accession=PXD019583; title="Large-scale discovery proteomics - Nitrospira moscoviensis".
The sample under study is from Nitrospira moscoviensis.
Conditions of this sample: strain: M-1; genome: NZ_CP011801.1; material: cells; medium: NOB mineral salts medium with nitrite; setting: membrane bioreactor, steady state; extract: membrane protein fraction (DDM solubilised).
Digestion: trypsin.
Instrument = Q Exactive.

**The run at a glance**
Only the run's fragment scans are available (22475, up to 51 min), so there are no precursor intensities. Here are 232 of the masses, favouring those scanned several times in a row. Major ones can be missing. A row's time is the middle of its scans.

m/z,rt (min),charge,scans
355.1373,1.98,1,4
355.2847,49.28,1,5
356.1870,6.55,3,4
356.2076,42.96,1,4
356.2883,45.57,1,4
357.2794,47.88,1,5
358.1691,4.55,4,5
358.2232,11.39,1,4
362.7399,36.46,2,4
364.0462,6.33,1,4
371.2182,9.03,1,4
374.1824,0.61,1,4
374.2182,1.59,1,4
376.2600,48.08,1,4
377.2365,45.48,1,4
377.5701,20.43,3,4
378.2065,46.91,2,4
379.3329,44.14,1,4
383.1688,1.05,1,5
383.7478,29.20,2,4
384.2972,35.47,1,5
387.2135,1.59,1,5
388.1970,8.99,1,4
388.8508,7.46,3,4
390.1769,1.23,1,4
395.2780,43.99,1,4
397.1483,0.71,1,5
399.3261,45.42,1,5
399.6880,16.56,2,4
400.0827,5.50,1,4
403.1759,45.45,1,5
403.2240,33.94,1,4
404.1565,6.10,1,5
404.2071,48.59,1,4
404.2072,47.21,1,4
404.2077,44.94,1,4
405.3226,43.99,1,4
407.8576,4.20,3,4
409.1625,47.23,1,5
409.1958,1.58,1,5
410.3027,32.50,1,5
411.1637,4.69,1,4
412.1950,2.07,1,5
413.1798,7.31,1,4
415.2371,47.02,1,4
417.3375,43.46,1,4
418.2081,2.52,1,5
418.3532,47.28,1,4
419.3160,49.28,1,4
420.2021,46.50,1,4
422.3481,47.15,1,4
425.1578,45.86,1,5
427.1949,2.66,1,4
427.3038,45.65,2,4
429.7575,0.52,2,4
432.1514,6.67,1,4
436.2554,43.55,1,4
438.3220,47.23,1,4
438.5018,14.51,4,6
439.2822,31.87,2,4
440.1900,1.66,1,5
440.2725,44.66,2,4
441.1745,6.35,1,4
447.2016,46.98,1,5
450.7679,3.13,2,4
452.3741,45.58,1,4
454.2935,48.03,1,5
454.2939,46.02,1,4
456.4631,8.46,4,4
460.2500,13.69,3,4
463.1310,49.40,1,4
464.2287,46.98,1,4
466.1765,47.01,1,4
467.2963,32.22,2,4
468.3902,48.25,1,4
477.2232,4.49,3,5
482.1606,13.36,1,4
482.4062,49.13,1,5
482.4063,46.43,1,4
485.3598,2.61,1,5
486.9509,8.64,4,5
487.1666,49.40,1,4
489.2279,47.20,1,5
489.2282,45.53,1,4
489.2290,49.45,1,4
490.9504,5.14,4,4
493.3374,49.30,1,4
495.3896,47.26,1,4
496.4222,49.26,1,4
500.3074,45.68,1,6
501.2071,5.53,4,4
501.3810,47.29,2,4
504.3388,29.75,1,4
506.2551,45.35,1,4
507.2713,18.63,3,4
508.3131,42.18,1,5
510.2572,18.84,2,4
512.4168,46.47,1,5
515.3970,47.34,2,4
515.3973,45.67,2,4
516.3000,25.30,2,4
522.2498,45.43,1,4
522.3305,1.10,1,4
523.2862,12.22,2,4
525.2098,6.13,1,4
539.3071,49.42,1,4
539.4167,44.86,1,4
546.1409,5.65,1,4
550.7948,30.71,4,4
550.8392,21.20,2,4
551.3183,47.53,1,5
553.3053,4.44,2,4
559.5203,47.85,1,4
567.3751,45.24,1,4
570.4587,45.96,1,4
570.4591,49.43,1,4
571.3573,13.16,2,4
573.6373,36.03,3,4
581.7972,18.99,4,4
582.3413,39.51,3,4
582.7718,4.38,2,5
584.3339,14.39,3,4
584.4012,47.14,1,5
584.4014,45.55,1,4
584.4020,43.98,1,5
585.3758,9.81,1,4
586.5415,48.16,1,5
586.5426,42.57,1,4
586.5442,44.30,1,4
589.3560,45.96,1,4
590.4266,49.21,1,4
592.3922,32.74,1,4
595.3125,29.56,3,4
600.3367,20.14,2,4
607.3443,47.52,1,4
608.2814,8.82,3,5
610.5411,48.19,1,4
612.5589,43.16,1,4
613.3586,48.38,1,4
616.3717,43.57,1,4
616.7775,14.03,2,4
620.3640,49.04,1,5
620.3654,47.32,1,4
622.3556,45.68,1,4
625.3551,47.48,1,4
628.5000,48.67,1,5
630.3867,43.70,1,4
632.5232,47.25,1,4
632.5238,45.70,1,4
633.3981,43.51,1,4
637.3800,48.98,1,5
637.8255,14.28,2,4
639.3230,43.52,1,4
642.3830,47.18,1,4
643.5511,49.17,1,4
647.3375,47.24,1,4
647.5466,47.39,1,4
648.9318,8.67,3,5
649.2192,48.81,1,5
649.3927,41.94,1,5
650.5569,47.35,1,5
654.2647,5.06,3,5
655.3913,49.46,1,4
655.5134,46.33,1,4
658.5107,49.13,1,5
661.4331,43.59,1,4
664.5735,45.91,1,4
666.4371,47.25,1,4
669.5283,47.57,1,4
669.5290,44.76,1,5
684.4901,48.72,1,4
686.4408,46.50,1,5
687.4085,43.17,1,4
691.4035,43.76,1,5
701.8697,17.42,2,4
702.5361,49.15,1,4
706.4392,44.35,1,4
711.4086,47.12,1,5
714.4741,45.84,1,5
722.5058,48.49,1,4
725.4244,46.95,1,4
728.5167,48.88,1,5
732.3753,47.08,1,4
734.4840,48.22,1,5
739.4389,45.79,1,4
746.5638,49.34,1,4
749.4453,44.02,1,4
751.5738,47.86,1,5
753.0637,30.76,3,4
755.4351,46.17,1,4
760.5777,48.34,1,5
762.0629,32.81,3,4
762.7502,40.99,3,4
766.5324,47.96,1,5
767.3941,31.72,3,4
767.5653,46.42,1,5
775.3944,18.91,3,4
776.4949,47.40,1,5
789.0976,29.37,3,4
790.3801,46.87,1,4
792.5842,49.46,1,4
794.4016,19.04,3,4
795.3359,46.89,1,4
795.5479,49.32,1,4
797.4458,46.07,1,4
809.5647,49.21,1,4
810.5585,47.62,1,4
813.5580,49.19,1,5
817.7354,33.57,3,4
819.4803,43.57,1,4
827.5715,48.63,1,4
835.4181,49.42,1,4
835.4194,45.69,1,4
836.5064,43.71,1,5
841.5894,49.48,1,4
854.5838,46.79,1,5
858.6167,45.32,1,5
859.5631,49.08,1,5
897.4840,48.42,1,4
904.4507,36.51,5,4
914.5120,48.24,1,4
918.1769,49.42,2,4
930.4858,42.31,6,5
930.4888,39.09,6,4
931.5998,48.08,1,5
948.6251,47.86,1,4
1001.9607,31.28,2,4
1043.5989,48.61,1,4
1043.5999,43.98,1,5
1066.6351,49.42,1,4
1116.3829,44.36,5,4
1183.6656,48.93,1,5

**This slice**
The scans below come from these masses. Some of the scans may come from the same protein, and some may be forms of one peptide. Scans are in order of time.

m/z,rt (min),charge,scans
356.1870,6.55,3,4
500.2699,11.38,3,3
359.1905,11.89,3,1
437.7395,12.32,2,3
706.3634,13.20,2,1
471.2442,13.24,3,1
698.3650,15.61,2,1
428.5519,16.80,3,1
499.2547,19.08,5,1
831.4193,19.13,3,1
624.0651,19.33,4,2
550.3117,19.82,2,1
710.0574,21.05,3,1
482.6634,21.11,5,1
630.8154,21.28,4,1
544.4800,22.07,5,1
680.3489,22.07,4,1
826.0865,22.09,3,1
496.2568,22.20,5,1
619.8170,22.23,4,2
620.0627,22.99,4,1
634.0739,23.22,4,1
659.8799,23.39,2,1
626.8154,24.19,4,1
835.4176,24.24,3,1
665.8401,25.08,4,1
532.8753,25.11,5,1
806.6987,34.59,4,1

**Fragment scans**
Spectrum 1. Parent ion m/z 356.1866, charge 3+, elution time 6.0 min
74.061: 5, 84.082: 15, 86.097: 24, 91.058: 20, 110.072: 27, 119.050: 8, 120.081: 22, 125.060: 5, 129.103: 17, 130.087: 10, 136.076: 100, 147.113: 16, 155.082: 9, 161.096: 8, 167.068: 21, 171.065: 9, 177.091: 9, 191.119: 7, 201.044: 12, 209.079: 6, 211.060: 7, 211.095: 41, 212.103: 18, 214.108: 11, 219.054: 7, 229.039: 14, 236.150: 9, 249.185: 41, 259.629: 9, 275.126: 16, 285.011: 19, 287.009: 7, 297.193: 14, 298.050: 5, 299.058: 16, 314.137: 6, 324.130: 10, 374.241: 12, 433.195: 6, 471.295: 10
Explained peaks: 74.061: y_1++, 84.082: imm K-NH3, 86.097: imm L/I, 110.072: imm H, 129.103: y_1-H2O, 130.087: y_1-NH3, 136.076: imm Y, 147.113: y_1, 212.103: internal PGG, 236.150: y_5++, 275.126: b_2, 374.241: y_4, 433.195: b_4, 471.295: y_5
Candidate peptides: {"HHTGYPGGLK": "99%"}
From: Large ribosomal subunit protein uL13 (rplM, A0A0K2GC42)

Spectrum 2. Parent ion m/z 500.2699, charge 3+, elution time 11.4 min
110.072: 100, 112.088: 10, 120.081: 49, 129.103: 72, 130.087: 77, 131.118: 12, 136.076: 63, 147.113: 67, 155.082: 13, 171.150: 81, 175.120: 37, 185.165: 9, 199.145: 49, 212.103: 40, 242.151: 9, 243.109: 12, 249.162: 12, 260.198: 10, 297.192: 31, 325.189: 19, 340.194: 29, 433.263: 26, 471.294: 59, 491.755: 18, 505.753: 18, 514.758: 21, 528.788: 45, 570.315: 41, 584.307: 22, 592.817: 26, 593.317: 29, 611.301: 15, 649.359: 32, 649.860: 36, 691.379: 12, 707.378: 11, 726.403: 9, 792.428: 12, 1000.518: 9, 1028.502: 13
Relative to scan 1, this peptide measures about 432.25 Da heavier. The peaks in common include scan 1's y_1 and y_5. Moved by the same mass: that scan's b_2 to 707.378 (b_5 here).
Explained peaks: 110.072: imm H, 112.088: imm R-NH3, 129.103: y_1-H2O, 130.087: y_1-NH3, 136.076: imm Y, 147.113: y_1, 155.082: internal PG, 212.103: internal PGG, 249.162: a_2, 260.198: y_2, 325.189: internal PGGL, 471.294: y_5, 505.753: b_8-H2O++, 514.758: b_8++, 570.315: b_4, 611.301: b_11-H2O++, 691.379: y_7, 707.378: b_5, 792.428: y_8, 1000.518: a_8, 1028.502: b_8
Candidate peptides: {"LYRHHTGYPGGLK": "99%"}
From: Large ribosomal subunit protein uL13 (rplM, A0A0K2GC42)

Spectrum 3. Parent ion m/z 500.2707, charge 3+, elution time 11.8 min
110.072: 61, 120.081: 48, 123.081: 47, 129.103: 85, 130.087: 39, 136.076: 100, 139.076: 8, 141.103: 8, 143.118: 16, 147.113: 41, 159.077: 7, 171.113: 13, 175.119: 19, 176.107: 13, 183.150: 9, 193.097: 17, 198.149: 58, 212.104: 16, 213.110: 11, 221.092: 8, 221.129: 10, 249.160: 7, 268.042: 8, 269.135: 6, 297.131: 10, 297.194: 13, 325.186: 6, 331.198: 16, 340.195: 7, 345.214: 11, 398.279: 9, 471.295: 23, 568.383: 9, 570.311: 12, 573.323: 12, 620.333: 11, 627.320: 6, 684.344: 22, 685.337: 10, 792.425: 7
The same precursor as scan 2 and at about the same time. Shared peaks include that scan's b_4, y_1, y_5 and y_8.
Explained peaks: 110.072: imm H, 129.103: y_1-H2O, 130.087: y_1-NH3, 136.076: imm Y, 147.113: y_1, 212.104: internal PGG, 249.160: a_2, 325.186: internal PGGL, 471.295: y_5, 570.311: b_4, 684.344: y_12-H2O++, 792.425: y_8
Candidate peptides: {"LYRHHTGYPGGLK": "90%"}
From: Large ribosomal subunit protein uL13 (rplM, A0A0K2GC42)

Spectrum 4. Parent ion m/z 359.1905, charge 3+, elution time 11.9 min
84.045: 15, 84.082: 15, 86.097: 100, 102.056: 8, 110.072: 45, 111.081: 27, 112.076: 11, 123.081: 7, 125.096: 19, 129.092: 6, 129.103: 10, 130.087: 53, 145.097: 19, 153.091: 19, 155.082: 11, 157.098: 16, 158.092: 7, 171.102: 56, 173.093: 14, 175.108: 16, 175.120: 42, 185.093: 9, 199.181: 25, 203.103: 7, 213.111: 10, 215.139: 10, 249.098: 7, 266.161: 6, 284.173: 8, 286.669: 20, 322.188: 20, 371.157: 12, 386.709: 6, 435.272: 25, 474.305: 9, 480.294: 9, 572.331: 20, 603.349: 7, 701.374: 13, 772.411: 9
Explained peaks: 84.045: imm E-H2O, 86.097: imm L/I, 102.056: imm E, 110.072: imm H, 145.097: internal TA-CO, 155.082: internal TA-H2O, 158.092: y_1-NH3, 173.093: internal TA, 175.108: a_2, 175.120: y_1, 185.093: b_2-H2O, 203.103: b_2, 286.669: y_4++, 322.188: y_2, 386.709: y_6++, 435.272: y_3, 572.331: y_4, 701.374: y_5, 772.411: y_6
Candidate peptides: {"TTTAEHLFR": "99%"}
From: Large ribosomal subunit protein uL13 (rplM, A0A0K2GC42)

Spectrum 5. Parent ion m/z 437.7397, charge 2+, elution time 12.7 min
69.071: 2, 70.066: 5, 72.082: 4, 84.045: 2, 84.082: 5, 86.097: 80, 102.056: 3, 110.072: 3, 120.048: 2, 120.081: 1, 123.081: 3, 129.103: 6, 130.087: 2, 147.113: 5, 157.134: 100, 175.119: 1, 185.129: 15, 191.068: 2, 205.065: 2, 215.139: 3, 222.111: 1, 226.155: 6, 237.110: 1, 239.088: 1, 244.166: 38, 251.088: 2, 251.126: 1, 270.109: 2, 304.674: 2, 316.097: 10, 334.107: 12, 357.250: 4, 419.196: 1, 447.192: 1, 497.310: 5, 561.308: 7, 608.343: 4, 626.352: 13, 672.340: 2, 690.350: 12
Explained peaks: 70.066: imm P, 84.045: imm E-H2O, 84.082: imm K-NH3, 86.097: imm L/I, 102.056: imm E, 129.103: y_1-H2O, 130.087: y_1-NH3, 147.113: y_1, 157.134: a_2, 185.129: b_2, 205.065: internal GM[Oxidation], 226.155: y_2-H2O, 244.166: y_2, 316.097: internal EGM[Oxidation]-H2O, 334.107: internal EGM[Oxidation], 357.250: y_3, 447.192: internal IEGM[Oxidation], 497.310: y_5-CH4SO, 561.308: y_5, 626.352: y_6-CH4SO, 672.340: y_6-H2O, 690.350: y_6
Candidate peptides: {"AIEGM[Oxidation]LPK": "99%"}
From: Large ribosomal subunit protein uL13 (rplM, A0A0K2GC42)

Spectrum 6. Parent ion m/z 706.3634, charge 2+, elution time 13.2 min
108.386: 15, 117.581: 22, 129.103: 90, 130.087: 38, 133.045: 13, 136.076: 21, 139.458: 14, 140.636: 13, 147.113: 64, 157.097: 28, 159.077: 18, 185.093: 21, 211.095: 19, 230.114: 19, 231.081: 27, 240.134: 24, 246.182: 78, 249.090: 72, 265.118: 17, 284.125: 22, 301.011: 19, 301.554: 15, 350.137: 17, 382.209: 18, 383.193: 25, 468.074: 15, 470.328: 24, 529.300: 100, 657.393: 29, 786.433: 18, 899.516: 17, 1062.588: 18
Explained peaks: 129.103: y_1-H2O, 130.087: y_1-NH3, 136.076: imm Y, 147.113: y_1, 185.093: b_2-CH4SO, 231.081: b_2-H2O, 246.182: y_2, 249.090: b_2, 265.118: internal TY, 284.125: internal PAD, 350.137: b_3, 383.193: internal PADV, 529.300: y_5, 657.393: y_6, 786.433: y_7, 899.516: y_8, 1062.588: y_9
Candidate peptides: {"M[Oxidation]TTYLEKPADVK": "99%"}
From: Large ribosomal subunit protein uL13 (rplM, A0A0K2GC42)

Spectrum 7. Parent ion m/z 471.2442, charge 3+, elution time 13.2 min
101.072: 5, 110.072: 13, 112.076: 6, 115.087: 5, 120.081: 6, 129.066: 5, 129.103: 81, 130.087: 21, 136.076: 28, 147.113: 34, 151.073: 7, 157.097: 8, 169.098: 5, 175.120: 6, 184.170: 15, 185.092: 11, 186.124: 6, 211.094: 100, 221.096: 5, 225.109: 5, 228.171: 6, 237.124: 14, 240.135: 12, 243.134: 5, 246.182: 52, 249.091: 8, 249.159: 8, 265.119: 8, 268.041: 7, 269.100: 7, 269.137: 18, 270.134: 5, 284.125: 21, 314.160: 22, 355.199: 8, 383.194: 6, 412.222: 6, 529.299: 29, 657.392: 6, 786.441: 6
Same neutral mass as scan 6, at another charge and at about the same time. Recurring here: scan 6's b_2, y_1, y_2, y_5, y_6 and y_7.
Explained peaks: 129.103: y_1-H2O, 130.087: y_1-NH3, 136.076: imm Y, 147.113: y_1, 185.092: b_2-CH4SO, 221.096: a_2, 228.171: y_2-H2O, 246.182: y_2, 249.091: b_2, 284.125: internal PAD, 355.199: internal EKP, 383.194: internal PADV, 412.222: internal KPAD, 529.299: y_5, 657.392: y_6, 786.441: y_7
Candidate peptides: {"M[Oxidation]TTYLEKPADVK": "99%"}
From: Large ribosomal subunit protein uL13 (rplM, A0A0K2GC42)

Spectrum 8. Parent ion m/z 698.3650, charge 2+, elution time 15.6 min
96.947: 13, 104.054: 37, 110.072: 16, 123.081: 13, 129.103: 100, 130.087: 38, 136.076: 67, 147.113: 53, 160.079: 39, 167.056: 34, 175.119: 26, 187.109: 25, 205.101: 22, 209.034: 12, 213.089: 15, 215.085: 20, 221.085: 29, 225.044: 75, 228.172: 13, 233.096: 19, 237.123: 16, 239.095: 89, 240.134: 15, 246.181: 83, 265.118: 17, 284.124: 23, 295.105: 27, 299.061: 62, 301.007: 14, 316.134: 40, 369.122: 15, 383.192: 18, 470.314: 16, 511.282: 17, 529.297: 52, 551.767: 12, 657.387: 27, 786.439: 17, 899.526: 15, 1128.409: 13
Compared with scan 7, the neutral mass is about 16.00 Da lighter. Shared peaks include that scan's y_1, y_2, y_5, y_6 and y_7. Shifted by that mass: that scan's b_2 to 233.096.
Explained peaks: 104.054: imm M, 129.103: y_1-H2O, 130.087: y_1-NH3, 136.076: imm Y, 147.113: y_1, 205.101: a_2, 215.085: b_2-H2O, 228.172: y_2-H2O, 233.096: b_2, 237.123: internal TY-CO, 246.181: y_2, 265.118: internal TY, 284.124: internal PAD, 316.134: b_3-H2O, 383.192: internal PADV, 511.282: y_5-H2O, 529.297: y_5, 657.387: y_6, 786.439: y_7, 899.526: y_8
Candidate peptides: {"MTTYLEKPADVK": "99%"}
From: Large ribosomal subunit protein uL13 (rplM, A0A0K2GC42)

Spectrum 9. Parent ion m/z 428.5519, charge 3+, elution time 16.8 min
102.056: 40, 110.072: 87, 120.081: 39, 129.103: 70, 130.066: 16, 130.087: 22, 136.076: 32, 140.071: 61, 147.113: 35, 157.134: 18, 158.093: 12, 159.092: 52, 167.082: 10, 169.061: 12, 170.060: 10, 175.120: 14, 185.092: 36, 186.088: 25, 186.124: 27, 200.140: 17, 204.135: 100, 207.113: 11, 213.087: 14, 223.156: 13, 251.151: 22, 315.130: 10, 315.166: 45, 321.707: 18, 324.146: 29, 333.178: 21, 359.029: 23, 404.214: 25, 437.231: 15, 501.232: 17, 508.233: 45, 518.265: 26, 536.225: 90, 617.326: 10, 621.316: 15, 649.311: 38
Explained peaks: 102.056: a_1, 110.072: imm H, 129.103: y_1-H2O, 130.087: y_1-NH3, 147.113: y_1, 158.093: internal NA-CO, 159.092: imm W, 186.088: internal NA, 186.124: y_2-H2O, 204.135: y_2, 213.087: b_2-H2O, 223.156: internal HL-CO, 251.151: internal HL, 315.130: internal NAE, 315.166: y_3-H2O, 324.146: internal WH, 333.178: y_3, 404.214: y_4, 437.231: internal WHL, 501.232: y_5-NH3, 536.225: b_4-H2O, 617.326: y_6, 649.311: b_5-H2O
Candidate peptides: {"ETWHLVNAEGK": "99%"}
From: Large ribosomal subunit protein uL13 (rplM, A0A0K2GC42)

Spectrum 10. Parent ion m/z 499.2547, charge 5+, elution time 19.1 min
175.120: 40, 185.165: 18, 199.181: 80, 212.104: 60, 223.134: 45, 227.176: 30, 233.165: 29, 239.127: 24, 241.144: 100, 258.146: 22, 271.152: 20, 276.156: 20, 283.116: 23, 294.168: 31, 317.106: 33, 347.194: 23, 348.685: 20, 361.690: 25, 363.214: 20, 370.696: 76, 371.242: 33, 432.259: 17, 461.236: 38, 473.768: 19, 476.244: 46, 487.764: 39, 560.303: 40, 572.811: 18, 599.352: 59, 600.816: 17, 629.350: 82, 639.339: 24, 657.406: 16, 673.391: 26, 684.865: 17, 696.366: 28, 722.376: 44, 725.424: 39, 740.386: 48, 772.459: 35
Explained peaks: 258.146: y_2-H2O, 276.156: y_2, 294.168: b_2, 347.194: y_3, 361.690: b_6-H2O++, 370.696: b_6++, 461.236: y_4, 476.244: b_8++, 560.303: y_5, 639.339: b_5, 673.391: y_6, 722.376: b_6-H2O, 740.386: b_6, 772.459: y_7
Candidate peptides: {"HRPTFTPNVDM[Oxidation]GDHVVIVNAEK": "90%"}
From: Large ribosomal subunit protein uL13 (rplM, A0A0K2GC42)

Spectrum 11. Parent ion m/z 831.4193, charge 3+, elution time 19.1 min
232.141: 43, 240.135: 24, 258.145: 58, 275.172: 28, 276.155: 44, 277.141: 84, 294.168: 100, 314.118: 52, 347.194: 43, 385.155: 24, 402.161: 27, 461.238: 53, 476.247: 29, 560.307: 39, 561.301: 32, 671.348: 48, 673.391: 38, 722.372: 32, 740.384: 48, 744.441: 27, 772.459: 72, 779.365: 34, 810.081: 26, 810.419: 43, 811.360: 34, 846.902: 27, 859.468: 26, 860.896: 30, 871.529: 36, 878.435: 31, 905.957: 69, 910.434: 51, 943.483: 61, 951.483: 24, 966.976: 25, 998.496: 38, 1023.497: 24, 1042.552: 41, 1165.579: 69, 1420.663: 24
Same neutral mass as scan 10, in a different charge state and at about the same time. Recurring here: that scan's b_6, b_8++, y_2, y_3, y_4, y_5, y_6 and y_7.
Explained peaks: 258.145: y_2-H2O, 276.155: y_2, 277.141: b_2-NH3, 294.168: b_2, 347.194: y_3, 461.238: y_4, 476.247: b_8++, 560.307: y_5, 673.391: y_6, 722.372: b_6-H2O, 740.384: b_6, 772.459: y_7, 810.081: precursor-CH4SO+++, 810.419: precursor-CH4SO+++ isotope, 811.360: b_14++, 860.896: b_15++, 871.529: y_8, 910.434: b_16++, 951.483: b_8, 966.976: b_17++, 1165.579: b_10, 1420.663: b_13-CH4SO
Candidate peptides: {"HRPTFTPNVDM[Oxidation]GDHVVIVNAEK": "99%"}
From: Large ribosomal subunit protein uL13 (rplM, A0A0K2GC42)

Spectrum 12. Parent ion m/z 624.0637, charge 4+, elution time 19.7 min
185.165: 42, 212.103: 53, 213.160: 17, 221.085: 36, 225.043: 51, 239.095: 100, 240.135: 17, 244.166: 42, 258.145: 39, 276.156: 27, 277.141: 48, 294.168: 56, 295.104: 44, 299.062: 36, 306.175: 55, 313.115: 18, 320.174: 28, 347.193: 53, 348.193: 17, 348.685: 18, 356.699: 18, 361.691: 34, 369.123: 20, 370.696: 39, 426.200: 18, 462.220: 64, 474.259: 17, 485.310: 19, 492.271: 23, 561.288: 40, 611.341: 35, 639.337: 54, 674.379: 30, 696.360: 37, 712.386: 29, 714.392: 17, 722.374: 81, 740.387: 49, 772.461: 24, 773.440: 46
Compared with scan 10, the neutral mass is about 0.99 Da heavier. Recurring here: that scan's b_2, b_5, b_6, b_6++, y_2 and y_3. Moved by the same mass: that scan's y_4 to 462.220, y_5 to 561.288, y_6 to 674.379, y_7 to 773.440.
Explained peaks: 185.165: internal VI-CO, 212.103: internal PN, 213.160: internal VI, 258.145: y_2-H2O, 276.156: y_2, 277.141: b_2-NH3, 294.168: b_2, 320.174: b_5++, 347.193: y_3, 361.691: b_6-H2O++, 370.696: b_6++, 426.200: internal PNVD, 462.220: y_4, 474.259: b_4-H2O, 492.271: b_4, 561.288: y_5, 611.341: a_5, 639.337: b_5, 674.379: y_6, 712.386: a_6, 722.374: b_6-H2O, 740.387: b_6, 773.440: y_7
Candidate peptides: {"HRPTFTPNVDM[Oxidation]GDHVVIVN[Deamidated]AEK": "90%"}
From: Large ribosomal subunit protein uL13 (rplM, A0A0K2GC42)

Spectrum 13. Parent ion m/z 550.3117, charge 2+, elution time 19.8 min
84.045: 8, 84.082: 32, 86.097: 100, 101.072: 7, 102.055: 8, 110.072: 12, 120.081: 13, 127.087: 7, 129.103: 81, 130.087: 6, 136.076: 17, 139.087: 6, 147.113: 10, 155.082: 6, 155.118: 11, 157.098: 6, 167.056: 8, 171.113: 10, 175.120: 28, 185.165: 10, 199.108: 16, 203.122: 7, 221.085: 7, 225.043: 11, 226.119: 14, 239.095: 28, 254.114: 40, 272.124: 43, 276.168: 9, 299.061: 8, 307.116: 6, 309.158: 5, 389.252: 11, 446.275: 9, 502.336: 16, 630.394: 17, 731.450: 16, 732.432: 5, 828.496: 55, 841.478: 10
Explained peaks: 84.045: imm Q-NH3, 84.082: imm K-NH3, 86.097: imm L/I, 101.072: imm Q, 129.103: a_1, 157.098: b_1, 171.113: internal PT-CO, 175.120: y_1, 199.108: internal PT, 254.114: b_2-H2O, 272.124: b_2, 276.168: y_2, 389.252: y_3, 502.336: y_4, 630.394: y_5, 731.450: y_6, 828.496: y_7
Candidate peptides: {"[Formyl]-KDPTQLLTR": "80%", "something else": "20%"}
From: Large ribosomal subunit protein uL13 (rplM, A0A0K2GC42), if the peptide is right

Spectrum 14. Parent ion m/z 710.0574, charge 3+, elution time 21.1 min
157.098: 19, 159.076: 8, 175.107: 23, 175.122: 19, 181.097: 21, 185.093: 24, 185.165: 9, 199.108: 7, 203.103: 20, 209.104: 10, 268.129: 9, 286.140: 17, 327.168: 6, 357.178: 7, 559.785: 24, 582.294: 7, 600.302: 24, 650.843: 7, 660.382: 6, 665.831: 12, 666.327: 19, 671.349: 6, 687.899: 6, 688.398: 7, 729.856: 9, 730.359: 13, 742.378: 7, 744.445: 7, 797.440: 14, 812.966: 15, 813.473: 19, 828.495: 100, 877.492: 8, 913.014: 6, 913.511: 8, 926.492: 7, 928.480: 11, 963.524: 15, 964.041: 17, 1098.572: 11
Against scan 4, the neutral mass is about 1052.60 Da heavier. Shared peaks include scan 4's b_2 and y_1. Moved by the same mass, divided by the ion's charge: scan 4's y_4++ to 812.966 (y_13++ here), y_6++ to 913.014 (y_15++ here).
Explained peaks: 175.107: a_2, 175.122: y_1, 181.097: internal PT-H2O, 185.093: b_2-H2O, 199.108: internal PT, 203.103: b_2, 286.140: b_3-H2O, 327.168: internal PTQ, 357.178: b_4-H2O, 650.843: b_11++, 687.899: y_11++, 688.398: y_11++ isotope, 744.445: y_12++, 812.966: y_13++, 813.473: y_13++ isotope, 828.495: y_7, 877.492: y_14++, 913.014: y_15++, 913.511: y_15++ isotope, 926.492: y_8-NH3, 963.524: y_16++
Candidate peptides: {"TTTAEHLFRKDPTQLLTR": "90%"}
From: Large ribosomal subunit protein uL13 (rplM, A0A0K2GC42)

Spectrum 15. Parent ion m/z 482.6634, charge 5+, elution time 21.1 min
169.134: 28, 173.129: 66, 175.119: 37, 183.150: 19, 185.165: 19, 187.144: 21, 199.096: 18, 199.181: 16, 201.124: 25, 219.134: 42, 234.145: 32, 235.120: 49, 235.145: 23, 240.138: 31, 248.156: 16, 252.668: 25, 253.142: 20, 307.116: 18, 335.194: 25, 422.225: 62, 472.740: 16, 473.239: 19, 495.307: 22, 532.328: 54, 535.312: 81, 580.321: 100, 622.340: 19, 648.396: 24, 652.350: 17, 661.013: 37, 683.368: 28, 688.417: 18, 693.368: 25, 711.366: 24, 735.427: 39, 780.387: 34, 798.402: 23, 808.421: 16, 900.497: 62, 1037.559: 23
Explained peaks: 201.124: y_2-H2O, 219.134: y_2, 532.328: b_4, 661.013: b_17+++, 688.417: b_6, 693.368: b_18+++, 900.497: b_8, 1037.559: b_9
Candidate peptides: {"LRVYVGPDHPHQAQRPEPISL": "90%"}
From: Large ribosomal subunit protein uL13 (rplM, A0A0K2GC42)

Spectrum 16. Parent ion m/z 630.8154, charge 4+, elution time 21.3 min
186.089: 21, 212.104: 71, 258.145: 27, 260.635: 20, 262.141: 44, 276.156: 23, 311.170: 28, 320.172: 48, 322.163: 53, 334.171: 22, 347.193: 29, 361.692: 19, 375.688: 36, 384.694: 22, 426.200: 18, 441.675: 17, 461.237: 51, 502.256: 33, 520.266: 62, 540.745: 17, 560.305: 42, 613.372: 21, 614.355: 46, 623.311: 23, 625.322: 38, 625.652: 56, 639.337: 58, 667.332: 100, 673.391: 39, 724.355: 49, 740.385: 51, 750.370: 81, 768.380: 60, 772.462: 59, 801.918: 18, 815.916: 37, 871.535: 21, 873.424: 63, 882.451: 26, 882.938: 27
Against scan 10, the neutral mass is about 28.00 Da heavier. Shared peaks include scan 10's y_2, y_3, y_4, y_5, y_6 and y_7. Moved by the same mass, divided by the ion's charge: that scan's b_2 to 322.163, b_5 to 667.332, b_6 to 768.380, b_6++ to 384.694.
Explained peaks: 186.089: internal NA, 212.104: internal PN, 258.145: y_2-H2O, 260.635: b_4++, 276.156: y_2, 311.170: internal PNV, 322.163: b_2, 334.171: b_5++, 347.193: y_3, 375.688: b_6-H2O++, 384.694: b_6++, 426.200: internal PNVD, 461.237: y_4, 502.256: b_4-H2O, 520.266: b_4, 560.305: y_5, 639.337: a_5, 667.332: b_5, 673.391: y_6, 740.385: a_6, 750.370: b_6-H2O, 768.380: b_6, 772.462: y_7, 871.535: y_8
Candidate peptides: {"[Formyl]-HRPTFTPNVDM[Oxidation]GDHVVIVNAEK": "90%"}
From: Large ribosomal subunit protein uL13 (rplM, A0A0K2GC42)

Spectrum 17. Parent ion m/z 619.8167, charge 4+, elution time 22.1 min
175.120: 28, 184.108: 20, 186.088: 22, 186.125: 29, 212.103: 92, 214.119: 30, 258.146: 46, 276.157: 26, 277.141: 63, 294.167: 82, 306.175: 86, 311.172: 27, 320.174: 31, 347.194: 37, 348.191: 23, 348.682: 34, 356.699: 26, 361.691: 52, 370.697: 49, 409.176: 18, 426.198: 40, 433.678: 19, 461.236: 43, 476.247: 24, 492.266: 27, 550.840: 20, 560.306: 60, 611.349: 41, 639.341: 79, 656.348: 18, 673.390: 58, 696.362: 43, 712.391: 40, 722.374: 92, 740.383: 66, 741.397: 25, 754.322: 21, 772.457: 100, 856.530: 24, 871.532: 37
Against scan 11, the neutral mass is about 16.00 Da lighter. Recurring here: scan 11's b_8++, y_2, y_3, y_4, y_5, y_6, y_7 and y_8.
Explained peaks: 184.108: internal PN-CO, 186.088: internal NA, 186.125: internal NV-CO, 212.103: internal PN, 214.119: internal NV, 258.146: y_2-H2O, 276.157: y_2, 277.141: b_2-NH3, 294.167: b_2, 311.172: b_5-H2O++, 320.174: b_5++, 347.194: y_3, 361.691: b_6-H2O++, 370.697: b_6++, 426.198: internal PNVD, 461.236: y_4, 476.247: b_8++, 492.266: b_4, 560.306: y_5, 639.341: b_5, 656.348: y_12++, 673.390: y_6, 712.391: a_6, 722.374: b_6-H2O, 740.383: b_6, 772.457: y_7, 871.532: y_8
Candidate peptides: {"HRPTFTPNVDMGDHVVIVNAEK": "99%"}
From: Large ribosomal subunit protein uL13 (rplM, A0A0K2GC42)

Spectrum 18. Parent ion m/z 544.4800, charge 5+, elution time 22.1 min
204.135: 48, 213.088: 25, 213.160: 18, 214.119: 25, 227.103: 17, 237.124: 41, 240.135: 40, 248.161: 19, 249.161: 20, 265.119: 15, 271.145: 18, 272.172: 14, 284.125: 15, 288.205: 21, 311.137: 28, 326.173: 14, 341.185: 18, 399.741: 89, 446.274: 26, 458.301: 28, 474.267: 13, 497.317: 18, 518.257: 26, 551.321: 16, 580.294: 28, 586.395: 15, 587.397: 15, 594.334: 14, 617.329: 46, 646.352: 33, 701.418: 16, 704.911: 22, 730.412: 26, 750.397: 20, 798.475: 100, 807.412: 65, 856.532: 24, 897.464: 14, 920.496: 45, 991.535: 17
Explained peaks: 204.135: y_2, 227.103: b_2-CH4SO, 518.257: y_5, 617.329: y_6, 730.412: y_7, 897.464: y_16++
Candidate peptides: {"[Acetyl]-M[Oxidation]TTYLEKPADVKETWHLVNAEGK": "45%", "M[Oxidation]TTYLEK[Acetyl]PADVKETWHLVNAEGK": "15%", "something else": "40%"}
Too few site-determining ions to place the modification firmly.
From: Large ribosomal subunit protein uL13 (rplM, A0A0K2GC42), if the peptide is right

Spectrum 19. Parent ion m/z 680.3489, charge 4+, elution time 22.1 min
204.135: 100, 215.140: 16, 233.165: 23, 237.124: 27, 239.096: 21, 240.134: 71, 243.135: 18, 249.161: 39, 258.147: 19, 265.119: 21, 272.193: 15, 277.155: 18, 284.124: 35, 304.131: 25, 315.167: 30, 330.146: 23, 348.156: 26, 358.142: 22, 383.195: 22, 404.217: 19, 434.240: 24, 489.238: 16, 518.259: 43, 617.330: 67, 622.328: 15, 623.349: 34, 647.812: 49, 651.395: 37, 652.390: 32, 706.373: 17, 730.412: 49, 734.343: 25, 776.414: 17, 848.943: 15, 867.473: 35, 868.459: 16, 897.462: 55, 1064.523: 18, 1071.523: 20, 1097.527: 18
Relative to scan 9, this peptide measures about 1434.73 Da heavier. Shared peaks include that scan's y_2, y_4 and y_6.
Explained peaks: 204.135: y_2, 284.124: internal PAD, 315.167: y_3-H2O, 383.195: internal PADV, 404.217: y_4, 434.240: y_8++, 518.259: y_5, 617.330: y_6, 706.373: y_12++, 730.412: y_7, 776.414: y_20+++, 848.943: y_15++, 867.473: y_8, 897.462: y_16++
Candidate peptides: {"[Acetyl]-M[Oxidation]TTYLEKPADVKETWHLVNAEGK": "55%", "M[Oxidation]TTYLEK[Acetyl]PADVKETWHLVNAEGK": "35%"}
Too few site-determining ions to place the modification firmly.
From: Large ribosomal subunit protein uL13 (rplM, A0A0K2GC42)

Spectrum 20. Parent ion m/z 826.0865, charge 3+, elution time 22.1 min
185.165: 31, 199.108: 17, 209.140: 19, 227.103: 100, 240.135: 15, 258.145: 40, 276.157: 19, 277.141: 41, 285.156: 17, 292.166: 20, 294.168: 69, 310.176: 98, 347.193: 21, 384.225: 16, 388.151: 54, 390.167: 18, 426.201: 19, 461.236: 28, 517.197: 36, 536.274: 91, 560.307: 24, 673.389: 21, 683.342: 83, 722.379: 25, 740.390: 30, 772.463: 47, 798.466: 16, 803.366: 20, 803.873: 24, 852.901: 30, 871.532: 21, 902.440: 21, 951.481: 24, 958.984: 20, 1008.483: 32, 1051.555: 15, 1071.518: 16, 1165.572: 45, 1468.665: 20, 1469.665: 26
Same neutral mass as scan 17, in a different charge state and at about the same time. Shared peaks include that scan's b_6, y_2, y_3, y_4, y_5, y_6, y_7 and y_8.
Explained peaks: 199.108: internal PT, 258.145: y_2-H2O, 276.157: y_2, 277.141: b_2-NH3, 285.156: internal VNA, 294.168: b_2, 347.193: y_3, 426.201: internal PNVD, 461.236: y_4, 560.307: y_5, 673.389: y_6, 722.379: b_6-H2O, 740.390: b_6, 772.463: y_7, 803.366: b_14++, 803.873: b_14++ isotope, 852.901: b_15++, 871.532: y_8, 902.440: b_16++, 951.481: b_8, 958.984: b_17++, 1165.572: b_10, 1468.665: b_13, 1469.665: b_13 isotope
Candidate peptides: {"HRPTFTPNVDMGDHVVIVNAEK": "99%"}
From: Large ribosomal subunit protein uL13 (rplM, A0A0K2GC42)

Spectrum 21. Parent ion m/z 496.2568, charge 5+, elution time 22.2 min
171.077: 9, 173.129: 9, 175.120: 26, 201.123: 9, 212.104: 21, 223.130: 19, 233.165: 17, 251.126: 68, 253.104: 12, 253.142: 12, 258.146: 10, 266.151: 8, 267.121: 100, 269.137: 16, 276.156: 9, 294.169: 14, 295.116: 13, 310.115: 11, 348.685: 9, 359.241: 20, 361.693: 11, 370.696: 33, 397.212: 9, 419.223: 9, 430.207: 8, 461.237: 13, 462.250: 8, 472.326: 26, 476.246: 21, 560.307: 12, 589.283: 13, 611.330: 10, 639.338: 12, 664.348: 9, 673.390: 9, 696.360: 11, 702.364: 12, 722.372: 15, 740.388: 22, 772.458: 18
Explained peaks: 258.146: y_2-H2O, 276.156: y_2, 294.169: b_2, 310.115: internal GDH, 361.693: b_6-H2O++, 370.696: b_6++, 419.223: b_7++, 461.237: y_4, 476.246: b_8++, 560.307: y_5, 639.338: b_5, 673.390: y_6, 722.372: b_6-H2O, 740.388: b_6, 772.458: y_7
Candidate peptides: {"HRPTFTPNVDMGDHVVIVNAEK selected as M+1": "90%"}
From: Large ribosomal subunit protein uL13 (rplM, A0A0K2GC42)

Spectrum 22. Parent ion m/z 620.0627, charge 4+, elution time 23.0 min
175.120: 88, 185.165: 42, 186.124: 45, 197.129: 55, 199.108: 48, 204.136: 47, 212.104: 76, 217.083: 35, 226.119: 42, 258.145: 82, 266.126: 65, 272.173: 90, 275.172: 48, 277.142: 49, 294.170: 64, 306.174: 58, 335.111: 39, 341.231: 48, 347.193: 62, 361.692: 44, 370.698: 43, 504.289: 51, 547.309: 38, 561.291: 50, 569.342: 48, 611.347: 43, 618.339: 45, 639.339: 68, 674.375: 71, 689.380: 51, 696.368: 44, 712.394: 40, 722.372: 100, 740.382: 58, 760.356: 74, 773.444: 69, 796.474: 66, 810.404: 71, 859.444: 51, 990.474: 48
Against scan 17, this peptide measures about 0.98 Da heavier. Shared peaks include that scan's b_2, b_5, b_6, b_6++ and y_3. Shifted by that mass: scan 17's y_5 to 561.291, y_6 to 674.375, y_7 to 773.444.
Explained peaks: 258.145: y_2-H2O, 277.142: b_2-NH3, 294.170: b_2, 347.193: y_3, 361.692: b_6-H2O++, 370.698: b_6++, 561.291: y_5, 611.347: a_5, 639.339: b_5, 674.375: y_6, 712.394: a_6, 722.372: b_6-H2O, 740.382: b_6, 773.444: y_7
Candidate peptides: {"HRPTFTPNVDMGDHVVIVN[Deamidated]AEK": "90%"}
From: Large ribosomal subunit protein uL13 (rplM, A0A0K2GC42)

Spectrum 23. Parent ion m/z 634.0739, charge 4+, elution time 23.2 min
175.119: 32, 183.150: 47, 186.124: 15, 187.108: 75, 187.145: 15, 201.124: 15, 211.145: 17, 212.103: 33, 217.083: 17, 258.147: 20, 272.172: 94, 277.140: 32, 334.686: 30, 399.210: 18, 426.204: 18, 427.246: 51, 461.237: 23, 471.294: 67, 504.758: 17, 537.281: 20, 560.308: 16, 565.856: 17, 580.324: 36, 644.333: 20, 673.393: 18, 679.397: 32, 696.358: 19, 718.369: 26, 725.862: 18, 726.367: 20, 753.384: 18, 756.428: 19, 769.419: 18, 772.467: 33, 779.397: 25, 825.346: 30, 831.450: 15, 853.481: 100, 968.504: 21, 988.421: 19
Explained peaks: 258.147: y_2-H2O, 399.210: b_6++, 461.237: y_4, 504.758: b_8++, 560.308: y_5, 673.393: y_6, 696.358: b_5, 753.384: b_20+++, 772.467: y_7, 779.397: b_6-H2O
Candidate peptides: {"H[Carbamidomethyl]RPTFTPNVDMGDHVVIVNAEK": "30%", "[Carbamidomethyl]-HRPTFTPNVDMGDHVVIVNAEK": "5%", "something else": "65%"}
Too few site-determining ions to place the modification firmly.
From: Large ribosomal subunit protein uL13 (rplM, A0A0K2GC42), if the peptide is right

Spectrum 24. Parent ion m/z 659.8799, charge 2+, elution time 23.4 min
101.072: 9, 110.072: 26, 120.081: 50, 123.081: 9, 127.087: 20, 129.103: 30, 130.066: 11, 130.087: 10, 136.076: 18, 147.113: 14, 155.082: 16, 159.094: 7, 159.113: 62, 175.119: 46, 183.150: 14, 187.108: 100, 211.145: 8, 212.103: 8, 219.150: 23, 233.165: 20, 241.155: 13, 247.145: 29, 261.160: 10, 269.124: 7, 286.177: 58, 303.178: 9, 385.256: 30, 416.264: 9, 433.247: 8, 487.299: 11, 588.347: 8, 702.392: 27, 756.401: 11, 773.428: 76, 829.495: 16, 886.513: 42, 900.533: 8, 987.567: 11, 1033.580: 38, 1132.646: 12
Explained peaks: 101.072: imm Q, 120.081: imm F, 159.113: a_2, 175.119: y_1, 187.108: b_2, 219.150: internal VF-CO, 233.165: internal FI-CO, 247.145: internal VF, 261.160: internal FI, 286.177: b_3, 303.178: y_2, 416.264: y_3, 433.247: b_4, 487.299: y_4, 588.347: y_5, 702.392: y_6, 756.401: y_7-NH3, 773.428: y_7, 886.513: y_8, 1033.580: y_9, 1132.646: y_10
Candidate peptides: {"SVVFIANTAIQR": "99%"}
From: Peptidase S1C, HtrA family (NITMOv2_0799, A0A0K2G8P6)

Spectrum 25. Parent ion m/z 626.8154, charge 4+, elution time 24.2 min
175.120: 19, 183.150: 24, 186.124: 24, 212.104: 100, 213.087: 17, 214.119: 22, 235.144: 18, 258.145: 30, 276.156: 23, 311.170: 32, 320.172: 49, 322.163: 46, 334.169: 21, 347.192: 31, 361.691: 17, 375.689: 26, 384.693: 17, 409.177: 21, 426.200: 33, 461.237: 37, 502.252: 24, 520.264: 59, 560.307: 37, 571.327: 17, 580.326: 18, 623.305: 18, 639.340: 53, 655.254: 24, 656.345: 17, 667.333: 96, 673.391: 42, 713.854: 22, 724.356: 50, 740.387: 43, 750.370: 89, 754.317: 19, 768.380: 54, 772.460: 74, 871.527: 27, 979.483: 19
Compared with scan 16, this peptide measures about 16.00 Da lighter. Shared peaks include scan 16's b_6++, y_2, y_3, y_4, y_5, y_6, y_7 and y_8.
Explained peaks: 186.124: internal NV-CO, 212.104: internal PN, 214.119: internal NV, 258.145: y_2-H2O, 276.156: y_2, 311.170: internal PNV, 322.163: b_2, 334.169: b_5++, 347.192: y_3, 375.689: b_6-H2O++, 384.693: b_6++, 426.200: internal PNVD, 461.237: y_4, 502.252: b_4-H2O, 520.264: b_4, 560.307: y_5, 639.340: a_5, 656.345: y_12++, 667.333: b_5, 673.391: y_6, 713.854: y_13++, 740.387: a_6, 750.370: b_6-H2O, 768.380: b_6, 772.460: y_7, 871.527: y_8, 979.483: b_8
Candidate peptides: {"[Formyl]-HRPTFTPNVDMGDHVVIVNAEK": "90%"}
From: Large ribosomal subunit protein uL13 (rplM, A0A0K2GC42)

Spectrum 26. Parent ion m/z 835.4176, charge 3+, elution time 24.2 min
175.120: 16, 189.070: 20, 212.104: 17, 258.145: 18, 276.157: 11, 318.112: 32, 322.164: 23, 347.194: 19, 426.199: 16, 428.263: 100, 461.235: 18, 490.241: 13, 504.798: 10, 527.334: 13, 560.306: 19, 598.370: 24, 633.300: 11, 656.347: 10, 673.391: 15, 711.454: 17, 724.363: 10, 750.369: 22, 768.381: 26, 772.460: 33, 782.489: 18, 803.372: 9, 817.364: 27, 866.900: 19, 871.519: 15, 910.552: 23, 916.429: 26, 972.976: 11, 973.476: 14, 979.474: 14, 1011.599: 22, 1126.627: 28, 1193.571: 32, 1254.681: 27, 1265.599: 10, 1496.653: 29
The same neutral mass as scan 25, in a different charge state and at about the same time. Recurring here: scan 25's b_8, y_2, y_3, y_4, y_5, y_6, y_7 and y_12++.
Explained peaks: 189.070: internal MG, 212.104: internal PN, 258.145: y_2-H2O, 276.157: y_2, 322.164: b_2, 347.194: y_3, 426.199: internal PNVD, 461.235: y_4, 490.241: b_8++, 504.798: y_9++, 560.306: y_5, 656.347: y_12++, 673.391: y_6, 750.369: b_6-H2O, 768.381: b_6, 772.460: y_7, 817.364: b_14++, 866.900: b_15++, 916.429: b_16++, 972.976: b_17++, 973.476: b_17++ isotope, 979.474: b_8, 1193.571: b_10, 1496.653: b_13
Candidate peptides: {"[Formyl]-HRPTFTPNVDMGDHVVIVNAEK": "85%", "something else": "15%"}
From: Large ribosomal subunit protein uL13 (rplM, A0A0K2GC42)

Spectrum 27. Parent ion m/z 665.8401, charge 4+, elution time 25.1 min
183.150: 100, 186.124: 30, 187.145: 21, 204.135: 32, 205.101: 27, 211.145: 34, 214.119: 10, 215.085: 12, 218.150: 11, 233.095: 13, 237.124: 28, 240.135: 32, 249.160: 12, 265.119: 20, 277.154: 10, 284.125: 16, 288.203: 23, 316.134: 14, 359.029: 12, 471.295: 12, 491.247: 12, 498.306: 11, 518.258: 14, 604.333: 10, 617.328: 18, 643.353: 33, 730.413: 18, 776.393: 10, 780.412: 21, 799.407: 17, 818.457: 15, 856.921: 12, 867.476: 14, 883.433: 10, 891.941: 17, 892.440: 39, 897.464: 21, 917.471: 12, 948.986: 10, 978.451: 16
Explained peaks: 186.124: y_2-H2O, 204.135: y_2, 205.101: a_2, 215.085: b_2-H2O, 233.095: b_2, 284.125: internal PAD, 316.134: b_3-H2O, 518.258: y_5, 617.328: y_6, 730.413: y_7, 867.476: y_8, 897.464: y_16++
Candidate peptides: {"MTTYLEKPADVKETWHLVNAEGK": "90%"}
From: Large ribosomal subunit protein uL13 (rplM, A0A0K2GC42)

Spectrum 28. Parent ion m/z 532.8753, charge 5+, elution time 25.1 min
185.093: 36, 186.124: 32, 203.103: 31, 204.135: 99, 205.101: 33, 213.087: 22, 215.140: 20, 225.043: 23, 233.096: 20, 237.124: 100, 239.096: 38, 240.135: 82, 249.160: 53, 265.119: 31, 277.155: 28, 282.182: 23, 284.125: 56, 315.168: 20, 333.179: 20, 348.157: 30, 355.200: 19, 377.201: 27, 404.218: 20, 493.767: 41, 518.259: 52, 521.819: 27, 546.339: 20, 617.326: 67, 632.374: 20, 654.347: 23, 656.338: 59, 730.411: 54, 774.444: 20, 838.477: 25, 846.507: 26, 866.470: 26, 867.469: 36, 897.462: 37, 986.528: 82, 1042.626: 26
The same neutral mass as scan 27, in a different charge state and at about the same time. Shared peaks include scan 27's b_2, y_2, y_5, y_6, y_7, y_8 and y_16++.
Explained peaks: 186.124: y_2-H2O, 204.135: y_2, 205.101: a_2, 233.096: b_2, 284.125: internal PAD, 315.168: y_3-H2O, 333.179: y_3, 355.200: internal EKP, 404.218: y_4, 518.259: y_5, 617.326: y_6, 730.411: y_7, 867.469: y_8, 897.462: y_16++
Candidate peptides: {"MTTYLEKPADVKETWHLVNAEGK": "90%"}
From: Large ribosomal subunit protein uL13 (rplM, A0A0K2GC42)

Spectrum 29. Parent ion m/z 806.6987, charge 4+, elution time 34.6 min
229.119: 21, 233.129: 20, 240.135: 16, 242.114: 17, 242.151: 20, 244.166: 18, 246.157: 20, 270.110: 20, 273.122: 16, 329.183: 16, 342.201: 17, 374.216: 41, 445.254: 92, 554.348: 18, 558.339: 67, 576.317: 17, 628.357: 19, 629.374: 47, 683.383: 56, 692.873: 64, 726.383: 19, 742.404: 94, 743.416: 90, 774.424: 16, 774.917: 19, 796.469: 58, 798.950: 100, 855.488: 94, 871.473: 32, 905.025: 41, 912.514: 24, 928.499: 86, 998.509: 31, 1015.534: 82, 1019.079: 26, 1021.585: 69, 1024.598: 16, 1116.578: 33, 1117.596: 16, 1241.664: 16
Explained peaks: 229.119: internal EV, 246.157: y_2, 273.122: internal SGQ, 342.201: b_6++, 374.216: y_3, 445.254: y_4, 554.348: b_5, 558.339: y_5, 576.317: internal PHEVL, 628.357: b_12++, 629.374: y_6, 683.383: b_6, 692.873: b_13++, 726.383: y_7-NH3, 742.404: b_14++, 743.416: y_7, 796.469: b_7, 798.950: b_15++, 855.488: b_16++, 871.473: y_8, 905.025: b_17++, 928.499: y_9, 998.509: y_10-NH3, 1015.534: y_10, 1019.079: b_19++, 1021.585: b_10, 1116.578: y_11
Candidate peptides: {"RVIGQELPGAPHEVLLVLDATSGQNALAQAR": "99%"}
From: Signal recognition particle receptor FtsY (ftsY, A0A0K2GIP2)

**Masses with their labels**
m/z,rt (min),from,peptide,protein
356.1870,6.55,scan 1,HHTGYPGGLK,rplM
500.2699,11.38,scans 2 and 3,LYRHHTGYPGGLK,rplM
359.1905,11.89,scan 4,TTTAEHLFR,rplM
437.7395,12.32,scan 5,AIEGM[Oxidation]LPK,rplM
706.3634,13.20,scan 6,M[Oxidation]TTYLEKPADVK,rplM
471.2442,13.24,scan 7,M[Oxidation]TTYLEKPADVK,rplM
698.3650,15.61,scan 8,MTTYLEKPADVK,rplM
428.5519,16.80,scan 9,ETWHLVNAEGK,rplM
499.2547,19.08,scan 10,HRPTFTPNVDM[Oxidation]GDHVVIVNAEK,rplM
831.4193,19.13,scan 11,HRPTFTPNVDM[Oxidation]GDHVVIVNAEK,rplM
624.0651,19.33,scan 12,HRPTFTPNVDM[Oxidation]GDHVVIVN[Deamidated]AEK,rplM
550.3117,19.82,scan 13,[Formyl]-KDPTQLLTR (uncertain),"rplM, if the peptide is right"
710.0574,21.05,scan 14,TTTAEHLFRKDPTQLLTR,rplM
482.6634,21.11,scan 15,LRVYVGPDHPHQAQRPEPISL,rplM
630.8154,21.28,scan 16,[Formyl]-HRPTFTPNVDM[Oxidation]GDHVVIVNAEK,rplM
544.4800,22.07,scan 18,[Acetyl]-M[Oxidation]TTYLEKPADVKETWHLVNAEGK (only a guess),"rplM, if the peptide is right"
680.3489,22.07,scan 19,[Acetyl]-M[Oxidation]TTYLEKPADVKETWHLVNAEGK (site uncertain),rplM
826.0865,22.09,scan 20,HRPTFTPNVDMGDHVVIVNAEK,rplM
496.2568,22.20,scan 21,HRPTFTPNVDMGDHVVIVNAEK selected as M+1,rplM
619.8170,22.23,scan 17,HRPTFTPNVDMGDHVVIVNAEK,rplM
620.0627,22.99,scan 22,HRPTFTPNVDMGDHVVIVN[Deamidated]AEK,rplM
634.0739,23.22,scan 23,H[Carbamidomethyl]RPTFTPNVDMGDHVVIVNAEK (only a guess),"rplM, if the peptide is right"
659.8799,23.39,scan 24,SVVFIANTAIQR,"Peptidase S1C, HtrA family (A0A0K2G8P6)"
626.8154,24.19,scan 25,[Formyl]-HRPTFTPNVDMGDHVVIVNAEK,rplM
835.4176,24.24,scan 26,[Formyl]-HRPTFTPNVDMGDHVVIVNAEK,rplM
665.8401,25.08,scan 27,MTTYLEKPADVKETWHLVNAEGK,rplM
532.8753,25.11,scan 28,MTTYLEKPADVKETWHLVNAEGK,rplM
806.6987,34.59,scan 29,RVIGQELPGAPHEVLLVLDATSGQNALAQAR,ftsY

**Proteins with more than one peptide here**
- Scans 1, 2, 3, 4, 5, 6, 7, 8, 9, 10, 11, 12, 14, 15, 16, 17, 19, 20, 21, 22, 25, 26, 27 and 28: 10 peptides of Large ribosomal subunit protein uL13 (rplM, A0A0K2GC42). These scans cover residues 1-23, 40-61, 73-111 and 122-142 of its 142 residues. Scans 13, 18 and 23 may belong here too.